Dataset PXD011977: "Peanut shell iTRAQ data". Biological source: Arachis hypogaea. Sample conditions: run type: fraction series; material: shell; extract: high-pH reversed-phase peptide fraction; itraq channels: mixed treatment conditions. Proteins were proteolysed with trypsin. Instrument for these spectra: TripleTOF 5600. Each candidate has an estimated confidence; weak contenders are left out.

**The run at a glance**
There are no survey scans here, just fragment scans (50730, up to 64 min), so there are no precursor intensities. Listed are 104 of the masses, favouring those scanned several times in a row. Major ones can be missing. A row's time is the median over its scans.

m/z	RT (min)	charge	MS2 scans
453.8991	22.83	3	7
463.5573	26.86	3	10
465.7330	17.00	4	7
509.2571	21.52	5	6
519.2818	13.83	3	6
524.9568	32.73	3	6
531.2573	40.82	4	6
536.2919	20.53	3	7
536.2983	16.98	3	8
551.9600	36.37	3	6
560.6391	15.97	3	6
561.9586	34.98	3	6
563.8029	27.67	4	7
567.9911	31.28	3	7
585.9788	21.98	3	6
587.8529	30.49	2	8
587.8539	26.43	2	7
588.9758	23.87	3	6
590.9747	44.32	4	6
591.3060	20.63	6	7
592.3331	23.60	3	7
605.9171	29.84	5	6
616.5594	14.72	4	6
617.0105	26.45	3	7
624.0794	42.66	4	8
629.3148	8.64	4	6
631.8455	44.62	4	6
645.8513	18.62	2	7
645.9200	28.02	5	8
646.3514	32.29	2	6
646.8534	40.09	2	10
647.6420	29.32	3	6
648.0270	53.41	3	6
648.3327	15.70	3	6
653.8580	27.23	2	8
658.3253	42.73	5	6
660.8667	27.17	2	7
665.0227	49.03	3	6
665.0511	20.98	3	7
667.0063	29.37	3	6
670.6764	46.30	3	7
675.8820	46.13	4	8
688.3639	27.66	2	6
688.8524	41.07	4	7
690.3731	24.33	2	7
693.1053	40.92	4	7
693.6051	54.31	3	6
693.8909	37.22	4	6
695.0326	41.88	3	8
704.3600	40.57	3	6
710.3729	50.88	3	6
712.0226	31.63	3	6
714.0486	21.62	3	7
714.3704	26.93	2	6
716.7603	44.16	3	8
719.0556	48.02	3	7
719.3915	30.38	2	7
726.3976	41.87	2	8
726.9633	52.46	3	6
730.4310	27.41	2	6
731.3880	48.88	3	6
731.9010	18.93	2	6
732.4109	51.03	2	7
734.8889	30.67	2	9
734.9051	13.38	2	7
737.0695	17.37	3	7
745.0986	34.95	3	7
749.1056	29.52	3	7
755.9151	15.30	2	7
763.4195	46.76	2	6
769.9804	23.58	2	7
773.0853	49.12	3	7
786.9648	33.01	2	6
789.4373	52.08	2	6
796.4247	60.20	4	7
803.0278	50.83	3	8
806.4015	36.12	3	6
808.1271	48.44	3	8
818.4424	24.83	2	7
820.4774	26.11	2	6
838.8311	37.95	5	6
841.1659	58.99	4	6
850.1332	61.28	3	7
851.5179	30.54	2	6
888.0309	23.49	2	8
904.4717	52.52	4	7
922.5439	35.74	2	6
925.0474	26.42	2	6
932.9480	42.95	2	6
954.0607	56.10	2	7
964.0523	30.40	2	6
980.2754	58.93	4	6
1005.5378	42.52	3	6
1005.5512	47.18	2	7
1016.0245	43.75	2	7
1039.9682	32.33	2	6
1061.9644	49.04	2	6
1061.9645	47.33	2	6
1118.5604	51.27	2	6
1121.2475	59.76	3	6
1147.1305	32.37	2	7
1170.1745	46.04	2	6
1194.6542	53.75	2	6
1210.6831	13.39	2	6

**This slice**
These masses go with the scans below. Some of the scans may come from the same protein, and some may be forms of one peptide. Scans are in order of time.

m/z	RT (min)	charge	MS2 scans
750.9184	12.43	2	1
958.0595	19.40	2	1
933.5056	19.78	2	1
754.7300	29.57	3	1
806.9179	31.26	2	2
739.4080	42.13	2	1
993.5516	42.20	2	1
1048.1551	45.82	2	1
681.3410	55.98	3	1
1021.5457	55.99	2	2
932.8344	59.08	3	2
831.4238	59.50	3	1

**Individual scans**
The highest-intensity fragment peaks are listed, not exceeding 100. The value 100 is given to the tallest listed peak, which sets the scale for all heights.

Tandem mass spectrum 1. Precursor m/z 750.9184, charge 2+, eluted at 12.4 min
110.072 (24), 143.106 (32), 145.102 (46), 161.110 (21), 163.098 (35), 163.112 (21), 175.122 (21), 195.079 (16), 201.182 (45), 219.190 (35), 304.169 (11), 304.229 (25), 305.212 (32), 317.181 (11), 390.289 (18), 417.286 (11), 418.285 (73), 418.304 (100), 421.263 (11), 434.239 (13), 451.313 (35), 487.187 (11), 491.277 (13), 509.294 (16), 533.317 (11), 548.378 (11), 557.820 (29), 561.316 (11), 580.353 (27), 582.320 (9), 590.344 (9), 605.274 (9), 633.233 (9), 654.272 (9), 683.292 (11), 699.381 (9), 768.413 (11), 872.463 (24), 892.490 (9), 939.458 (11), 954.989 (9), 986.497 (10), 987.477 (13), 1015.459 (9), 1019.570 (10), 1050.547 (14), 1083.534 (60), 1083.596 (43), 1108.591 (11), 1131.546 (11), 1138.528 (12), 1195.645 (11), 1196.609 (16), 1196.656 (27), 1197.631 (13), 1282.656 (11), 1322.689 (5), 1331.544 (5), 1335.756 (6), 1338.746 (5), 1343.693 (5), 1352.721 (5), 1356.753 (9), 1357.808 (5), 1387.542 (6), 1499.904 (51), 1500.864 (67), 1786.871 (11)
Labelled peaks: no assignments
Hits: no confident match

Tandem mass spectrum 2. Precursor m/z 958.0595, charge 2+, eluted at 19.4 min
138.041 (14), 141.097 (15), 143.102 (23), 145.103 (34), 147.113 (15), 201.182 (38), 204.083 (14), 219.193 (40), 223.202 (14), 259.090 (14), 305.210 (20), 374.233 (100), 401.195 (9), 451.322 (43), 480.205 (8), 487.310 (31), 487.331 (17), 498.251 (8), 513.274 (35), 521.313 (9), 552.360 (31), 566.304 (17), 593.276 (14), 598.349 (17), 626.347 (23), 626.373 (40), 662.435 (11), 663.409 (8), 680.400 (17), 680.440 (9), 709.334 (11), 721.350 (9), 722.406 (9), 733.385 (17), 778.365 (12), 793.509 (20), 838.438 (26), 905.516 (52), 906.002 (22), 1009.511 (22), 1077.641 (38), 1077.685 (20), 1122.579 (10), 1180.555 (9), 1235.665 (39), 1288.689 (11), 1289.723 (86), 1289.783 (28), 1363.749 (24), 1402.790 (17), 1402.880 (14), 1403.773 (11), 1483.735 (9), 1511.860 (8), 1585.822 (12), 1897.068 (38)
Labelled peaks: no assignments
Hits: not identified

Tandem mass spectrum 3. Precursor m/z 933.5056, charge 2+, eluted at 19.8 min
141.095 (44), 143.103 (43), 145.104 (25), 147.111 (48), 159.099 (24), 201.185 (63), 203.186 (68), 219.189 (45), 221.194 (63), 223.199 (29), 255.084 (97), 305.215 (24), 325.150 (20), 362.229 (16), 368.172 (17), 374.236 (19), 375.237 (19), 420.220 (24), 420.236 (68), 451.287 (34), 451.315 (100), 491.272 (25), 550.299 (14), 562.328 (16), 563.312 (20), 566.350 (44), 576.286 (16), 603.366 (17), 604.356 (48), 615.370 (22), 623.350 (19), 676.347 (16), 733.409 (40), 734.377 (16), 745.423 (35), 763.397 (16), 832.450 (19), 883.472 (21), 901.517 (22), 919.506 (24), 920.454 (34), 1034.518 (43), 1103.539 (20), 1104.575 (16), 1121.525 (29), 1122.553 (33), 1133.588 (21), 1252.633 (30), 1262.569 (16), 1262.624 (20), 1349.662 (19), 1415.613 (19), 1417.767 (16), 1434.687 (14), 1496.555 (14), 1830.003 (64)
Labelled peaks:
ion	m/z
y(1) +K(itraq8)	451.315
y(3) +MY	745.423
y(6) +SSD	1034.518
y(7) +V	1133.588
y(8) +E	1262.624
b(1) +(itraq8)-D	420.236
b(2) +A	491.272
b(3) +L	604.356
b(4) +E	733.409
b(6) +VS	919.506
b(8)-H2O	1103.539
tag ion	305.215
Hits:
1. (itraq8)-DALEVSSDMYK(itraq8)	99%
From: UDENN domain-containing protein (Ahy_B03g065924, A0A445A2X0)

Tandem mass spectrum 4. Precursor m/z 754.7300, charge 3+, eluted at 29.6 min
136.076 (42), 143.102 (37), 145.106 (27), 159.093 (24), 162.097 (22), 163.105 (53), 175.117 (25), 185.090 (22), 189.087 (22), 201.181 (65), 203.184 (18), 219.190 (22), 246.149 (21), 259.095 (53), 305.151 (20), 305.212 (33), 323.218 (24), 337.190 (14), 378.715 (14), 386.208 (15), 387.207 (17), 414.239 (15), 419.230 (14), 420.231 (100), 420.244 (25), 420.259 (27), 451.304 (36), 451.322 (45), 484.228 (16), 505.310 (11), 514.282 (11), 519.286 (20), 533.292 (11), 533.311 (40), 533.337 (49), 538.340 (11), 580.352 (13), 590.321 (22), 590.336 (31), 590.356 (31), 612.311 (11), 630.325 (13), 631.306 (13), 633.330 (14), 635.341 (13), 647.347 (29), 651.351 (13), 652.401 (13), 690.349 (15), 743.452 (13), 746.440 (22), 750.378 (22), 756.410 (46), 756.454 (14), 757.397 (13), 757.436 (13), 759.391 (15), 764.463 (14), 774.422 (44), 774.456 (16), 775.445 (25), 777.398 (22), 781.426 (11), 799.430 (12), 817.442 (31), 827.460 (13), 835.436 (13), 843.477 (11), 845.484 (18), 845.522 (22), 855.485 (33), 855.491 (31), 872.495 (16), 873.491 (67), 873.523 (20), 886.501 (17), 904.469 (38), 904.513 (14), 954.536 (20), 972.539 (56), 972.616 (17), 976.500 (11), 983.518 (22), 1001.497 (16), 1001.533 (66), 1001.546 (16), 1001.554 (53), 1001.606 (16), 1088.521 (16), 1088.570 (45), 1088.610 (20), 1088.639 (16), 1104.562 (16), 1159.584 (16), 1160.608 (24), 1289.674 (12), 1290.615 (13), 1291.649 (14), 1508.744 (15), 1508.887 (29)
Labelled peaks:
ion	m/z
y(1) +R	175.117
y(5)	519.286
y(6) +Q	647.347
y(8) +GL	817.442
y(9) +S	904.469
y(10) +P	1001.533
y(11) +S	1088.570
y(12) +A	1159.584
y(13) +M	1290.615
b(1) +(itraq8)-D	420.244
b(2) +I	533.311
b(3) +G	590.336
b(5) +PS	774.422
b(6) +V	873.491
b(7) +V	972.539
y(4)-H2O	414.239
y(6)-NH3	630.325
y(8)-H2O	799.430
y(10)-H2O	983.518
b(5)-H2O	756.410
b(6)-H2O	855.485
b(7)-H2O	954.536
tag ion	305.212
Hits:
1. (itraq8)-DIGPSVVMASPSGLQSGLSR	99%
From: Cleavage and polyadenylation specificity factor subunit 3-I (Ahy_A07g034539, A0A445CC43)

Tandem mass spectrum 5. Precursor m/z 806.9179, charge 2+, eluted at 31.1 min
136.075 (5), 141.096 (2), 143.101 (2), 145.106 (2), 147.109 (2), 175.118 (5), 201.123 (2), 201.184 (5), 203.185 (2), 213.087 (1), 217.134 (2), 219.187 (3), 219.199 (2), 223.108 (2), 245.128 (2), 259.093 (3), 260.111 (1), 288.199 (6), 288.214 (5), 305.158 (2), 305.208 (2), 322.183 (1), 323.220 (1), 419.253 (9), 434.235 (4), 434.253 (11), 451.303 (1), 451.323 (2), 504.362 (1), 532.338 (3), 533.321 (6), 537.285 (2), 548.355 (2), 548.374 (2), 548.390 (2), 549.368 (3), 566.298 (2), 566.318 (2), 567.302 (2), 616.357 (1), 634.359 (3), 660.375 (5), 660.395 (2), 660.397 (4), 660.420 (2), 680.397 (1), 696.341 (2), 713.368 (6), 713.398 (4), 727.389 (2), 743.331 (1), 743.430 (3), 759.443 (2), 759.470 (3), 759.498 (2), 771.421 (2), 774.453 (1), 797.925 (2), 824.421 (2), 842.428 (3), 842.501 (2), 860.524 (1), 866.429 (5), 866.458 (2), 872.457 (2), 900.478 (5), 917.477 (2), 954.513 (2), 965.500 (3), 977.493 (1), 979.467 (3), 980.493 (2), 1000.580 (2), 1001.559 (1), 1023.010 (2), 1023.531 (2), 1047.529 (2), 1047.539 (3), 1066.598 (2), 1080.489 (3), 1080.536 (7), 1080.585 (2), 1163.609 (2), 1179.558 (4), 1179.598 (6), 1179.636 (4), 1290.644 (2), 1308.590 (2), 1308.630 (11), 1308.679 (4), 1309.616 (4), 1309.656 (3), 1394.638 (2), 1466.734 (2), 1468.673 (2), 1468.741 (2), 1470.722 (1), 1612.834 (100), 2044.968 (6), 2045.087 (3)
Labelled peaks:
ion	m/z
y(1) +R	175.118
y(2) +F	322.183
y(4) +PF	566.318
y(5) +F	713.368
y(6) +E	842.428
y(7) +H	979.467
y(8) +T	1080.536
y(9) +V	1179.598
b(1) +(itraq8)-E	434.253
b(2) +V	533.321
b(4) +TH	771.421
b(5) +E	900.478
b(6) +F	1047.539
y(2)-NH3	305.158
y(5)-NH3	696.341
y(6)-H2O	824.421
b(3)-H2O	616.357
a(4)	743.430
prec-H2O 2+	797.925
prec	1612.834
Hits:
1. (itraq8)-EVTHEFPFFR	99%
From: Alpha/beta hydrolase fold-3 domain-containing protein (Ahy_B10g103163, A0A444X3C5)

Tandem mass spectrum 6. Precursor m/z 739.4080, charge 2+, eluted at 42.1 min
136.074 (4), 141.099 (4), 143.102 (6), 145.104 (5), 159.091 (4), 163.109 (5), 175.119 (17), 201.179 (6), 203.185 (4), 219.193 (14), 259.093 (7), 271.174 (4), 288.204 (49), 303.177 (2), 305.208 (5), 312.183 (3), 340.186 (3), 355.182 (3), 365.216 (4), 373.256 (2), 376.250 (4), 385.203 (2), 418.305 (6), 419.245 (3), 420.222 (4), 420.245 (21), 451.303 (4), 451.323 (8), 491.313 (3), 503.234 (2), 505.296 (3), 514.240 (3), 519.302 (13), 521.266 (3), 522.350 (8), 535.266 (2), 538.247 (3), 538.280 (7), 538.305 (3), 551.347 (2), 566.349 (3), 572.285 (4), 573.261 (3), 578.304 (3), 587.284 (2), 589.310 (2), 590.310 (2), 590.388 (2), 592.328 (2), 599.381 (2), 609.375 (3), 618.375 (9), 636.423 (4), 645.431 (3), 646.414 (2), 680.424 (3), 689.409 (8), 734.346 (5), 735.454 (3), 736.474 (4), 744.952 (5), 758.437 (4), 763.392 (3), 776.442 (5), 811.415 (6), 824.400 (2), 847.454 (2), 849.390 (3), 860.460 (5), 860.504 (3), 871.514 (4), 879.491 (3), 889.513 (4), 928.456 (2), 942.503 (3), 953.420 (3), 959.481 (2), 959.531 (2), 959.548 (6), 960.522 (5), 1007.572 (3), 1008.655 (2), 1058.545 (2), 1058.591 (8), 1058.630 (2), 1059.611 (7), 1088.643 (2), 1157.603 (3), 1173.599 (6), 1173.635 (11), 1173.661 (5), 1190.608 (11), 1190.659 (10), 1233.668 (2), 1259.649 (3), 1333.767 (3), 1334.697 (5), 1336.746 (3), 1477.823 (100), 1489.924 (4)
Labelled peaks:
ion	m/z
y(1) +R	175.119
y(2) +I	288.204
y(4) +WD	589.310
y(7) +ASI	860.460
y(8) +V	959.531
y(9) +V	1058.591
b(1) +(itraq8)-D	420.245
b(2) +V	519.302
b(3) +V	618.375
b(4) +A	689.409
b(5) +S	776.442
b(6) +I	889.513
b(8) +WD	1190.659
y(2)-NH3	271.174
y(4)-NH3	572.285
y(8)-NH3	942.503
b(5)-H2O	758.437
b(6)-H2O	871.514
a(2)	491.313
a(3)	590.388
prec	1477.823
imm W	159.091
Hits:
1. (itraq8)-DVVASIWDIR	99%
From: UDENN domain-containing protein (Ahy_B03g065924, A0A445A2X0)

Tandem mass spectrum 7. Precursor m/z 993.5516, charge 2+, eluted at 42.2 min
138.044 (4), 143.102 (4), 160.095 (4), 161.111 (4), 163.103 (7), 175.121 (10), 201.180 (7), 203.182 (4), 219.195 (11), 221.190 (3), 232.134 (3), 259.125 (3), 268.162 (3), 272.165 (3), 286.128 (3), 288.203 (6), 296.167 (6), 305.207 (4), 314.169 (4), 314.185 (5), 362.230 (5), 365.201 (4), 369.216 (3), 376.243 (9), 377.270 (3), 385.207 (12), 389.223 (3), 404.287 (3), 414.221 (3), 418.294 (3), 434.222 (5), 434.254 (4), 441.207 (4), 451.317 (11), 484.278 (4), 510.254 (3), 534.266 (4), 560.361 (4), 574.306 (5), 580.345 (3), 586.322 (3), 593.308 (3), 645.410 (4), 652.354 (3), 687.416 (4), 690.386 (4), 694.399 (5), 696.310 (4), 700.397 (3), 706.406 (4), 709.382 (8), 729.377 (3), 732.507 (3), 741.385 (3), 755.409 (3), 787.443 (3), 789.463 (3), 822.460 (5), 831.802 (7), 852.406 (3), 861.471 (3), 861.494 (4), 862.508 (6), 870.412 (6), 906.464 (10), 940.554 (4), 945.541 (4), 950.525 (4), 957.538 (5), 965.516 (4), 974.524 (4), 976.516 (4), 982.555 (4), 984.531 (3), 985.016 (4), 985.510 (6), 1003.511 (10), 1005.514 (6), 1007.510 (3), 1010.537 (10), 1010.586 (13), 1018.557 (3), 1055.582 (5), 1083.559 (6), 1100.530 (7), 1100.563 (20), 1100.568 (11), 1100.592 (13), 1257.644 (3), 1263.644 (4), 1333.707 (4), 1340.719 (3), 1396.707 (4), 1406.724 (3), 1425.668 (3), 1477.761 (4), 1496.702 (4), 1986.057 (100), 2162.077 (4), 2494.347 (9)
Labelled peaks:
ion	m/z
y(1) +R	175.121
y(2) +L	288.203
y(7)	861.494
y(8) +D	976.516
y(12)	1406.724
y(13) +A	1477.761
b(1) +(itraq8)-G	362.230
b(3) +FA	580.345
b(4) +E	709.382
b(5) +L	822.460
b(7) +ST	1010.537
y(6)-NH3	787.443
a(7)	982.555
prec-H2O 2+	984.531
prec-NH3 2+	985.016
prec	1986.057
prec-NH3 2+ isotope	985.510
Hits:
1. (itraq8)-GFAELSTDGQFLQLR	90%
From: Intermembrane lipid transfer protein VPS13-like C-terminal domain-containing protein (Ahy_Scaffold1g107046, A0A444WUE5)

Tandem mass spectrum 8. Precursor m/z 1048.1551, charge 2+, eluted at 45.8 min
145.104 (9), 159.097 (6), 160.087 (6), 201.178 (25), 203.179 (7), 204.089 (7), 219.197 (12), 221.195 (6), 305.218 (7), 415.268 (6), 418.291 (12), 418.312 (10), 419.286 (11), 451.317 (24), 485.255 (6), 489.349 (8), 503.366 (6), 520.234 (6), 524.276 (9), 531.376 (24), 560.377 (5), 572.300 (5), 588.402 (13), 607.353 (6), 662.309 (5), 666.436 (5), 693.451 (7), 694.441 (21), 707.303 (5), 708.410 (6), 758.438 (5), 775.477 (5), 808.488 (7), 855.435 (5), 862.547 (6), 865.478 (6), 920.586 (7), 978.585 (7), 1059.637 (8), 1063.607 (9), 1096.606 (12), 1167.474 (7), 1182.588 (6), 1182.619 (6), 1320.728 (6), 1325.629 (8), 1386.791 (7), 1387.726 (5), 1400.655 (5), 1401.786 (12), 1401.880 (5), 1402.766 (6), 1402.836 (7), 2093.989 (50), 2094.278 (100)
Labelled peaks:
ion	m/z
y(1) +K(itraq8)	451.317
y(3) +EL	693.451
y(4) +D	808.488
y(6) +GI	978.585
b(1) +(itraq8)-L	418.291
b(2) +L	531.376
b(3) +Y	694.441
b(10)	1402.836
a(3)	666.436
Hits:
1. (itraq8)-LLYPNVIGIDELK(itraq8)	99%
From: UDENN domain-containing protein (Ahy_B03g065924, A0A445A2X0)

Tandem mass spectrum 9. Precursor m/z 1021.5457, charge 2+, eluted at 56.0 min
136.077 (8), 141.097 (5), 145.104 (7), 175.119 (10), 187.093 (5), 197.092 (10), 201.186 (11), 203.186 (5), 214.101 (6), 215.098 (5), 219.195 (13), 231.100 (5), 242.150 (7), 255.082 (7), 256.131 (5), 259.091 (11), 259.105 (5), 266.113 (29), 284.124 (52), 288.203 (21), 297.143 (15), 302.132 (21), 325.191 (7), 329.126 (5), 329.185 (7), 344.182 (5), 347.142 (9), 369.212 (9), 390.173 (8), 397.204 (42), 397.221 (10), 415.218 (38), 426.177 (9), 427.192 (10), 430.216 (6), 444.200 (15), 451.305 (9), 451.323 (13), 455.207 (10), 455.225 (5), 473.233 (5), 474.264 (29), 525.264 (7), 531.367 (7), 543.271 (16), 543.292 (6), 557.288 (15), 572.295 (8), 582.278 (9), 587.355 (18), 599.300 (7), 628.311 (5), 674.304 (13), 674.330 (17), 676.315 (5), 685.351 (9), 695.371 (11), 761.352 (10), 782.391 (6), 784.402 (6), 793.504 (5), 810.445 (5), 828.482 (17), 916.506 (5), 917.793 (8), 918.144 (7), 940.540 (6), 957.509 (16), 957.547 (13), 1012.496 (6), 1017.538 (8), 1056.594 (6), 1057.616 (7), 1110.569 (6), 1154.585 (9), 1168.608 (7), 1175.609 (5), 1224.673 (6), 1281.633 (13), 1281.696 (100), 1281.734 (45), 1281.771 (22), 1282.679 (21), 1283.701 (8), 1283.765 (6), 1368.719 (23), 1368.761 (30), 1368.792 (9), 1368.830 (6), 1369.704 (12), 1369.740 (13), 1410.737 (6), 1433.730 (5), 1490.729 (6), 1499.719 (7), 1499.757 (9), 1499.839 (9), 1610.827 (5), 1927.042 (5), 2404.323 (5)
Labelled peaks:
ion	m/z
y(1) +R	175.119
y(2) +I	288.203
y(4) +GE	474.264
y(5) +L	587.355
y(7) +QI	828.482
y(8) +E	957.547
y(9) +V	1056.594
y(11) +PQ	1281.734
y(12) +S	1368.761
b(3) +(ac)-ATS	302.132
b(4) +L	415.218
b(5) +Q	543.271
b(6) +M	674.330
b(7) +S	761.352
y(14)-NH3	1610.827
b(2)-H2O	197.092
b(3)-H2O	284.124
b(4)-H2O	397.204
b(5)-H2O	525.264
int(PQVEQI)	695.371
Hits:
1. (ac)-ATSLQMSPQVEQILGEIR	99%
From: t-SNARE coiled-coil homology domain-containing protein (Ahy_A03g012927, A0A445DUH0)

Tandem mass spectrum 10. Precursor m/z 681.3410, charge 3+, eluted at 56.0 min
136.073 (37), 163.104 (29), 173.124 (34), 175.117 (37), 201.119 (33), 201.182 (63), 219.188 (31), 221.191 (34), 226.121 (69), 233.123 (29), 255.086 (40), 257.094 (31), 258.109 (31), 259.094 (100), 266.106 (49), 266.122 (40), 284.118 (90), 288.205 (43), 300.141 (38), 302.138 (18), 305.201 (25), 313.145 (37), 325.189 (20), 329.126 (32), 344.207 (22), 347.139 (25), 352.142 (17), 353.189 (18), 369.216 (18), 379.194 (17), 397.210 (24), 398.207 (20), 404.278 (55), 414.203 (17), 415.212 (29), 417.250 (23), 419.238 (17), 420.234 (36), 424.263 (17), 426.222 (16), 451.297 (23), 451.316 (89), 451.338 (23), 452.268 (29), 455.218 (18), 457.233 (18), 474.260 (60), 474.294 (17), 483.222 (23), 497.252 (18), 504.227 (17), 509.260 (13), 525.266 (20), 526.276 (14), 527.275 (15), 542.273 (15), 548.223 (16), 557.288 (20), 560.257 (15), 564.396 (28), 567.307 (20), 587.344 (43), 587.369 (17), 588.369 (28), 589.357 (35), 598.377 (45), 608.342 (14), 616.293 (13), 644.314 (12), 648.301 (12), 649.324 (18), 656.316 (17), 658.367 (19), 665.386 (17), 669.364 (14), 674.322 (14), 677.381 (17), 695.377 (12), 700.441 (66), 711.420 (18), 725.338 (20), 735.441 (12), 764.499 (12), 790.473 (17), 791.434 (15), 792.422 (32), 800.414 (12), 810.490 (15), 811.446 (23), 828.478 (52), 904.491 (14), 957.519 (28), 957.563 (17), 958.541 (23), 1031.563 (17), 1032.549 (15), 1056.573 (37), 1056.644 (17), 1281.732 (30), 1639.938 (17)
The same neutral mass as scan 9, in a different charge state and at about the same time. Shared peaks include that scan's b(4), b(6), y(1), y(2), y(4), y(5), y(7) and y(11).
Labelled peaks:
ion	m/z
y(1) +R	175.117
y(2) +I	288.205
y(3) +E	417.250
y(4) +G	474.260
y(5) +L	587.344
y(6) +I	700.441
y(7) +Q	828.478
y(8) +E	957.519
y(11) +PQV	1281.732
b(3) +(ac)-ATS	302.138
b(4) +L	415.212
b(6) +QM	674.322
y(4)-NH3	457.233
y(7)-H2O	810.490
b(4)-H2O	397.210
b(5)-H2O	525.266
b(6)-H2O	656.316
Hits:
1. (ac)-ATSLQMSPQVEQILGEIR	99%
From: t-SNARE coiled-coil homology domain-containing protein (Ahy_A03g012927, A0A445DUH0)

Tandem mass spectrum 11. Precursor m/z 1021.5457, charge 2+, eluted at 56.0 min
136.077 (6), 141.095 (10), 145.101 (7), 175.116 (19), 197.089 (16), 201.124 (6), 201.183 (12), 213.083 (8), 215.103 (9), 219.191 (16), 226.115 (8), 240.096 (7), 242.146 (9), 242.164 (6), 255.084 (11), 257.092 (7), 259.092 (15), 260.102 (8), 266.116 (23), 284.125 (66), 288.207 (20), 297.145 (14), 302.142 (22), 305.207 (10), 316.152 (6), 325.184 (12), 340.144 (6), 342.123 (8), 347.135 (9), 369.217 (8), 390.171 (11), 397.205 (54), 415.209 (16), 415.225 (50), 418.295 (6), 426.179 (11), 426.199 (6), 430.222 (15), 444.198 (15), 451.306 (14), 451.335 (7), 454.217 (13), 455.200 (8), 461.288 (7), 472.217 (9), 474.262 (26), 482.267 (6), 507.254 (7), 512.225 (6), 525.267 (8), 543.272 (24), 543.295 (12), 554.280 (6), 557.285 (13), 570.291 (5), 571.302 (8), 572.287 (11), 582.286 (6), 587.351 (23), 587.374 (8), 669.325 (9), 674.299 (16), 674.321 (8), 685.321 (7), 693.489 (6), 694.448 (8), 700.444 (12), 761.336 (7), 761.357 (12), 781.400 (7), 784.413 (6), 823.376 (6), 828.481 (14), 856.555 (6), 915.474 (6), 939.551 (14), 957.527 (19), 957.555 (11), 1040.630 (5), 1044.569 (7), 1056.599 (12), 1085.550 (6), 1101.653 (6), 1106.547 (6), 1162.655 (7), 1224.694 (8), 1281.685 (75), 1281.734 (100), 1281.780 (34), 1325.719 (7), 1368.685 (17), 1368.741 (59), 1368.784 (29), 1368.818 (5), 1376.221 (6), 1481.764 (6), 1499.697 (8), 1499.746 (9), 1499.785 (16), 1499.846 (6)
The same precursor as scan 9 and at about the same time. The peaks in common include that scan's y(2), y(4), y(5), y(7), y(8), y(9), y(11) and y(12).
Labelled peaks:
ion	m/z
y(1) +R	175.116
y(2) +I	288.207
y(4) +GE	474.262
y(5) +L	587.351
y(6) +I	700.444
y(7) +Q	828.481
y(8) +E	957.527
y(9) +V	1056.599
y(11) +PQ	1281.734
y(12) +S	1368.741
y(13) +M	1499.785
b(2) +(ac)-AT	215.103
b(4) +SL	415.225
b(5) +Q	543.272
b(6) +M	674.321
b(7) +S	761.357
b(10) +PQV	1085.550
y(13)-H2O	1481.764
b(2)-H2O	197.089
b(3)-H2O	284.125
b(4)-H2O	397.205
b(5)-H2O	525.267
int(SL)	201.124
int(PQV)	325.184
int(QMS)	347.135
int(PQVEQ)	582.286
Hits:
1. (ac)-ATSLQMSPQVEQILGEIR	99%
From: t-SNARE coiled-coil homology domain-containing protein (Ahy_A03g012927, A0A445DUH0)

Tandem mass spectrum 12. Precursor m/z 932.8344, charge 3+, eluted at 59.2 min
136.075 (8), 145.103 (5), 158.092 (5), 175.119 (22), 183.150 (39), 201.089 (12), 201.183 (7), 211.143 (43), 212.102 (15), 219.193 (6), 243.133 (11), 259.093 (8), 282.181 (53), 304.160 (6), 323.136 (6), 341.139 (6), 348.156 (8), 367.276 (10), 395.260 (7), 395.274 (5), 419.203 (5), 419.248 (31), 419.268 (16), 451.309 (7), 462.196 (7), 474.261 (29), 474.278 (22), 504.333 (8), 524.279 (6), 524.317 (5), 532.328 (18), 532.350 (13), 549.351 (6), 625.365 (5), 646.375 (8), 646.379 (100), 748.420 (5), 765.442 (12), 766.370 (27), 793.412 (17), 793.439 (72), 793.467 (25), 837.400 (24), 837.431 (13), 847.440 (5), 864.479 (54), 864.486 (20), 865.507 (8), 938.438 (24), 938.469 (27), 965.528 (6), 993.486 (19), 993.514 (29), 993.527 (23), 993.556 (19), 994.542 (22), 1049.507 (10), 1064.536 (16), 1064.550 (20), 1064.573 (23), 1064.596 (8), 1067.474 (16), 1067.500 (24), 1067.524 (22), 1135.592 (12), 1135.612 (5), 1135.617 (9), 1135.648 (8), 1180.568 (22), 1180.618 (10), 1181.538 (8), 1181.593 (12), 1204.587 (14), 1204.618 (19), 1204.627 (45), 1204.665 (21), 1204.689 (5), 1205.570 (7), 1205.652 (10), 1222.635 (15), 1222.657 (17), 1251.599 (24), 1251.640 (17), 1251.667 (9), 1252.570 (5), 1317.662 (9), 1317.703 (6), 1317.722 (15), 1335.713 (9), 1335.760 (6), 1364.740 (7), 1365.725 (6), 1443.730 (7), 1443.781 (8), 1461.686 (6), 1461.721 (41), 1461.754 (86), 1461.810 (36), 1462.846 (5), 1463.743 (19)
Labelled peaks:
ion	m/z
y(1) +R	175.119
y(2) +E	304.160
y(4) +GL	474.261
y(6) +YE	766.370
y(7) +A	837.400
y(7) 2+	419.203
y(8) +T	938.469
y(9) +E	1067.500
y(10) +I	1180.568
y(11) +A	1251.640
y(13) +PL	1461.754
y(22) 3+	793.412
b(1) +(itraq8)-N	419.248
b(2) +L	532.350
b(3) +N	646.379
b(4) +F	793.439
b(5) +A	864.486
b(6) +E	993.527
b(7) +A	1064.573
b(8) +A	1135.612
b(9) +S	1222.635
b(10) +L	1335.713
y(1)-NH3	158.092
y(9)-H2O	1049.507
y(13)-H2O	1443.730
y(19)-H2O 2+	993.514
y(20)-NH3 2+	1067.524
y(22)-H2O 2+	1180.618
b(9)-H2O	1204.627
b(10)-H2O	1317.703
a(6)	965.528
int(LP-CO)	183.150
int(LP)	211.143
int(IE)	243.133
int(PLA)	282.181
int(FAE)	348.156
int(LPLA)	395.260
int(NFAE)	462.196
imm Y	136.075
Hits:
1. (itraq8)-NLNFAEAASLPLAIETAYEGLER	99%
From: Enoyl reductase (ER) domain-containing protein (Ahy_A03g011091, A0A445DPJ0)

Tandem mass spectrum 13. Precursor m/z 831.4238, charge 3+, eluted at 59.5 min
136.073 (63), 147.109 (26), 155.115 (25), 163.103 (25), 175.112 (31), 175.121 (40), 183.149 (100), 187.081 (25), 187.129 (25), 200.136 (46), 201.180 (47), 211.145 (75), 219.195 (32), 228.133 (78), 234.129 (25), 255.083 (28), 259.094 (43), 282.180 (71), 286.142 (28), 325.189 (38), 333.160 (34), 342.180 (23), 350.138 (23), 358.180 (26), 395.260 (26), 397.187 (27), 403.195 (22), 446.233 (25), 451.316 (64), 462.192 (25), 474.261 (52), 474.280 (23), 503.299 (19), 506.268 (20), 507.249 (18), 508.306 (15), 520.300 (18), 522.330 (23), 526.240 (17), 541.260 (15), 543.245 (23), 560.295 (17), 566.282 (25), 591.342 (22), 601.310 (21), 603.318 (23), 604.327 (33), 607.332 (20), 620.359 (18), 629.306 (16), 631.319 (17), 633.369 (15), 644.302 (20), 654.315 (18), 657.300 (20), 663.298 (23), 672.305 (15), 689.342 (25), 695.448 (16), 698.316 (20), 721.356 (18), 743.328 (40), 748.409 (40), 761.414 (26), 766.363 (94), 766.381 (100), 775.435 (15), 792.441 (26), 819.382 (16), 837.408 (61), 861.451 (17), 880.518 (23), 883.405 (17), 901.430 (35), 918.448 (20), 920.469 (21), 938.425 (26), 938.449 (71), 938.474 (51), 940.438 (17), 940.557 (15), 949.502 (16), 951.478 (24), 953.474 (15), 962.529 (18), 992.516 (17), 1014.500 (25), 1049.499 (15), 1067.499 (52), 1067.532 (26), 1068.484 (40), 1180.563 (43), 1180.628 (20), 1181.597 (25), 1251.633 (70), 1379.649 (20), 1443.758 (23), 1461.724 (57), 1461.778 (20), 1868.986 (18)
Against scan 12, this peptide measures about 304.23 Da lighter. Recurring here: that scan's y(4), y(6), y(7), y(8), y(9), y(10), y(11) and y(13).
Labelled peaks:
ion	m/z
y(1) +R	175.121
y(4) +GLE	474.261
y(5) +E	603.318
y(6) +Y	766.381
y(7) +A	837.408
y(8) +T	938.449
y(9) +E	1067.499
y(10) +I	1180.563
y(11) +A	1251.633
y(13) +PL	1461.778
b(2) +NL	228.133
b(3) +N	342.180
b(5) +FA	560.295
b(6) +E	689.342
b(9) +AAS	918.448
y(8)-H2O	920.469
y(9)-H2O	1049.499
y(13)-H2O	1443.758
y(20)-NH3 2+	1067.532
y(22)-H2O 2+	1180.628
b(6)-NH3	672.305
b(7)-NH3	743.328
b(9)-NH3	901.430
b(10)-NH3	1014.500
a(2)	200.136
int(NFA)	333.160
int(YEG)	350.138
imm Y	136.073
Hits:
1. NLNFAEAASLPLAIETAYEGLER	99%
From: Enoyl reductase (ER) domain-containing protein (Ahy_A03g011091, A0A445DPJ0)

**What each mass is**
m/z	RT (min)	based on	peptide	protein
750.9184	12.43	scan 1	no label	-
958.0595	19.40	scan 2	no label	-
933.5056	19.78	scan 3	(itraq8)-DALEVSSDMYK(itraq8)	UDENN domain-containing protein (A0A445A2X0)
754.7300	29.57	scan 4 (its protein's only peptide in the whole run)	(itraq8)-DIGPSVVMASPSGLQSGLSR	Cleavage and polyadenylation specificity factor subunit 3-I (A0A445CC43) (rests on one peptide)
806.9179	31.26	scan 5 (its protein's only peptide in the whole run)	(itraq8)-EVTHEFPFFR	Alpha/beta hydrolase fold-3 domain-containing protein (A0A444X3C5) (rests on one peptide)
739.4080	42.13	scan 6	(itraq8)-DVVASIWDIR	UDENN domain-containing protein (A0A445A2X0)
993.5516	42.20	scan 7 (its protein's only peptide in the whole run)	(itraq8)-GFAELSTDGQFLQLR	Intermembrane lipid transfer protein VPS13-like C-terminal domain-containing protein (A0A444WUE5) (rests on one peptide)
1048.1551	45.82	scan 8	(itraq8)-LLYPNVIGIDELK(itraq8)	UDENN domain-containing protein (A0A445A2X0)
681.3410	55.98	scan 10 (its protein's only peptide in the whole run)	(ac)-ATSLQMSPQVEQILGEIR	t-SNARE coiled-coil homology domain-containing protein (A0A445DUH0) (rests on one peptide)
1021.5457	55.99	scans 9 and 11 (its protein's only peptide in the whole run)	(ac)-ATSLQMSPQVEQILGEIR	t-SNARE coiled-coil homology domain-containing protein (A0A445DUH0) (rests on one peptide)
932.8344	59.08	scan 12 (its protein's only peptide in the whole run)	(itraq8)-NLNFAEAASLPLAIETAYEGLER	Enoyl reductase (ER) domain-containing protein (A0A445DPJ0) (rests on one peptide)
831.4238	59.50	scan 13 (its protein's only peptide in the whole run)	NLNFAEAASLPLAIETAYEGLER	Enoyl reductase (ER) domain-containing protein (A0A445DPJ0) (rests on one peptide)

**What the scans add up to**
- Scans 3, 6 and 8: 3 peptides of UDENN domain-containing protein (Ahy_B03g065924, A0A445A2X0). These scans cover residues 424-436, 716-726 and 1087-1096 of its 1280 residues.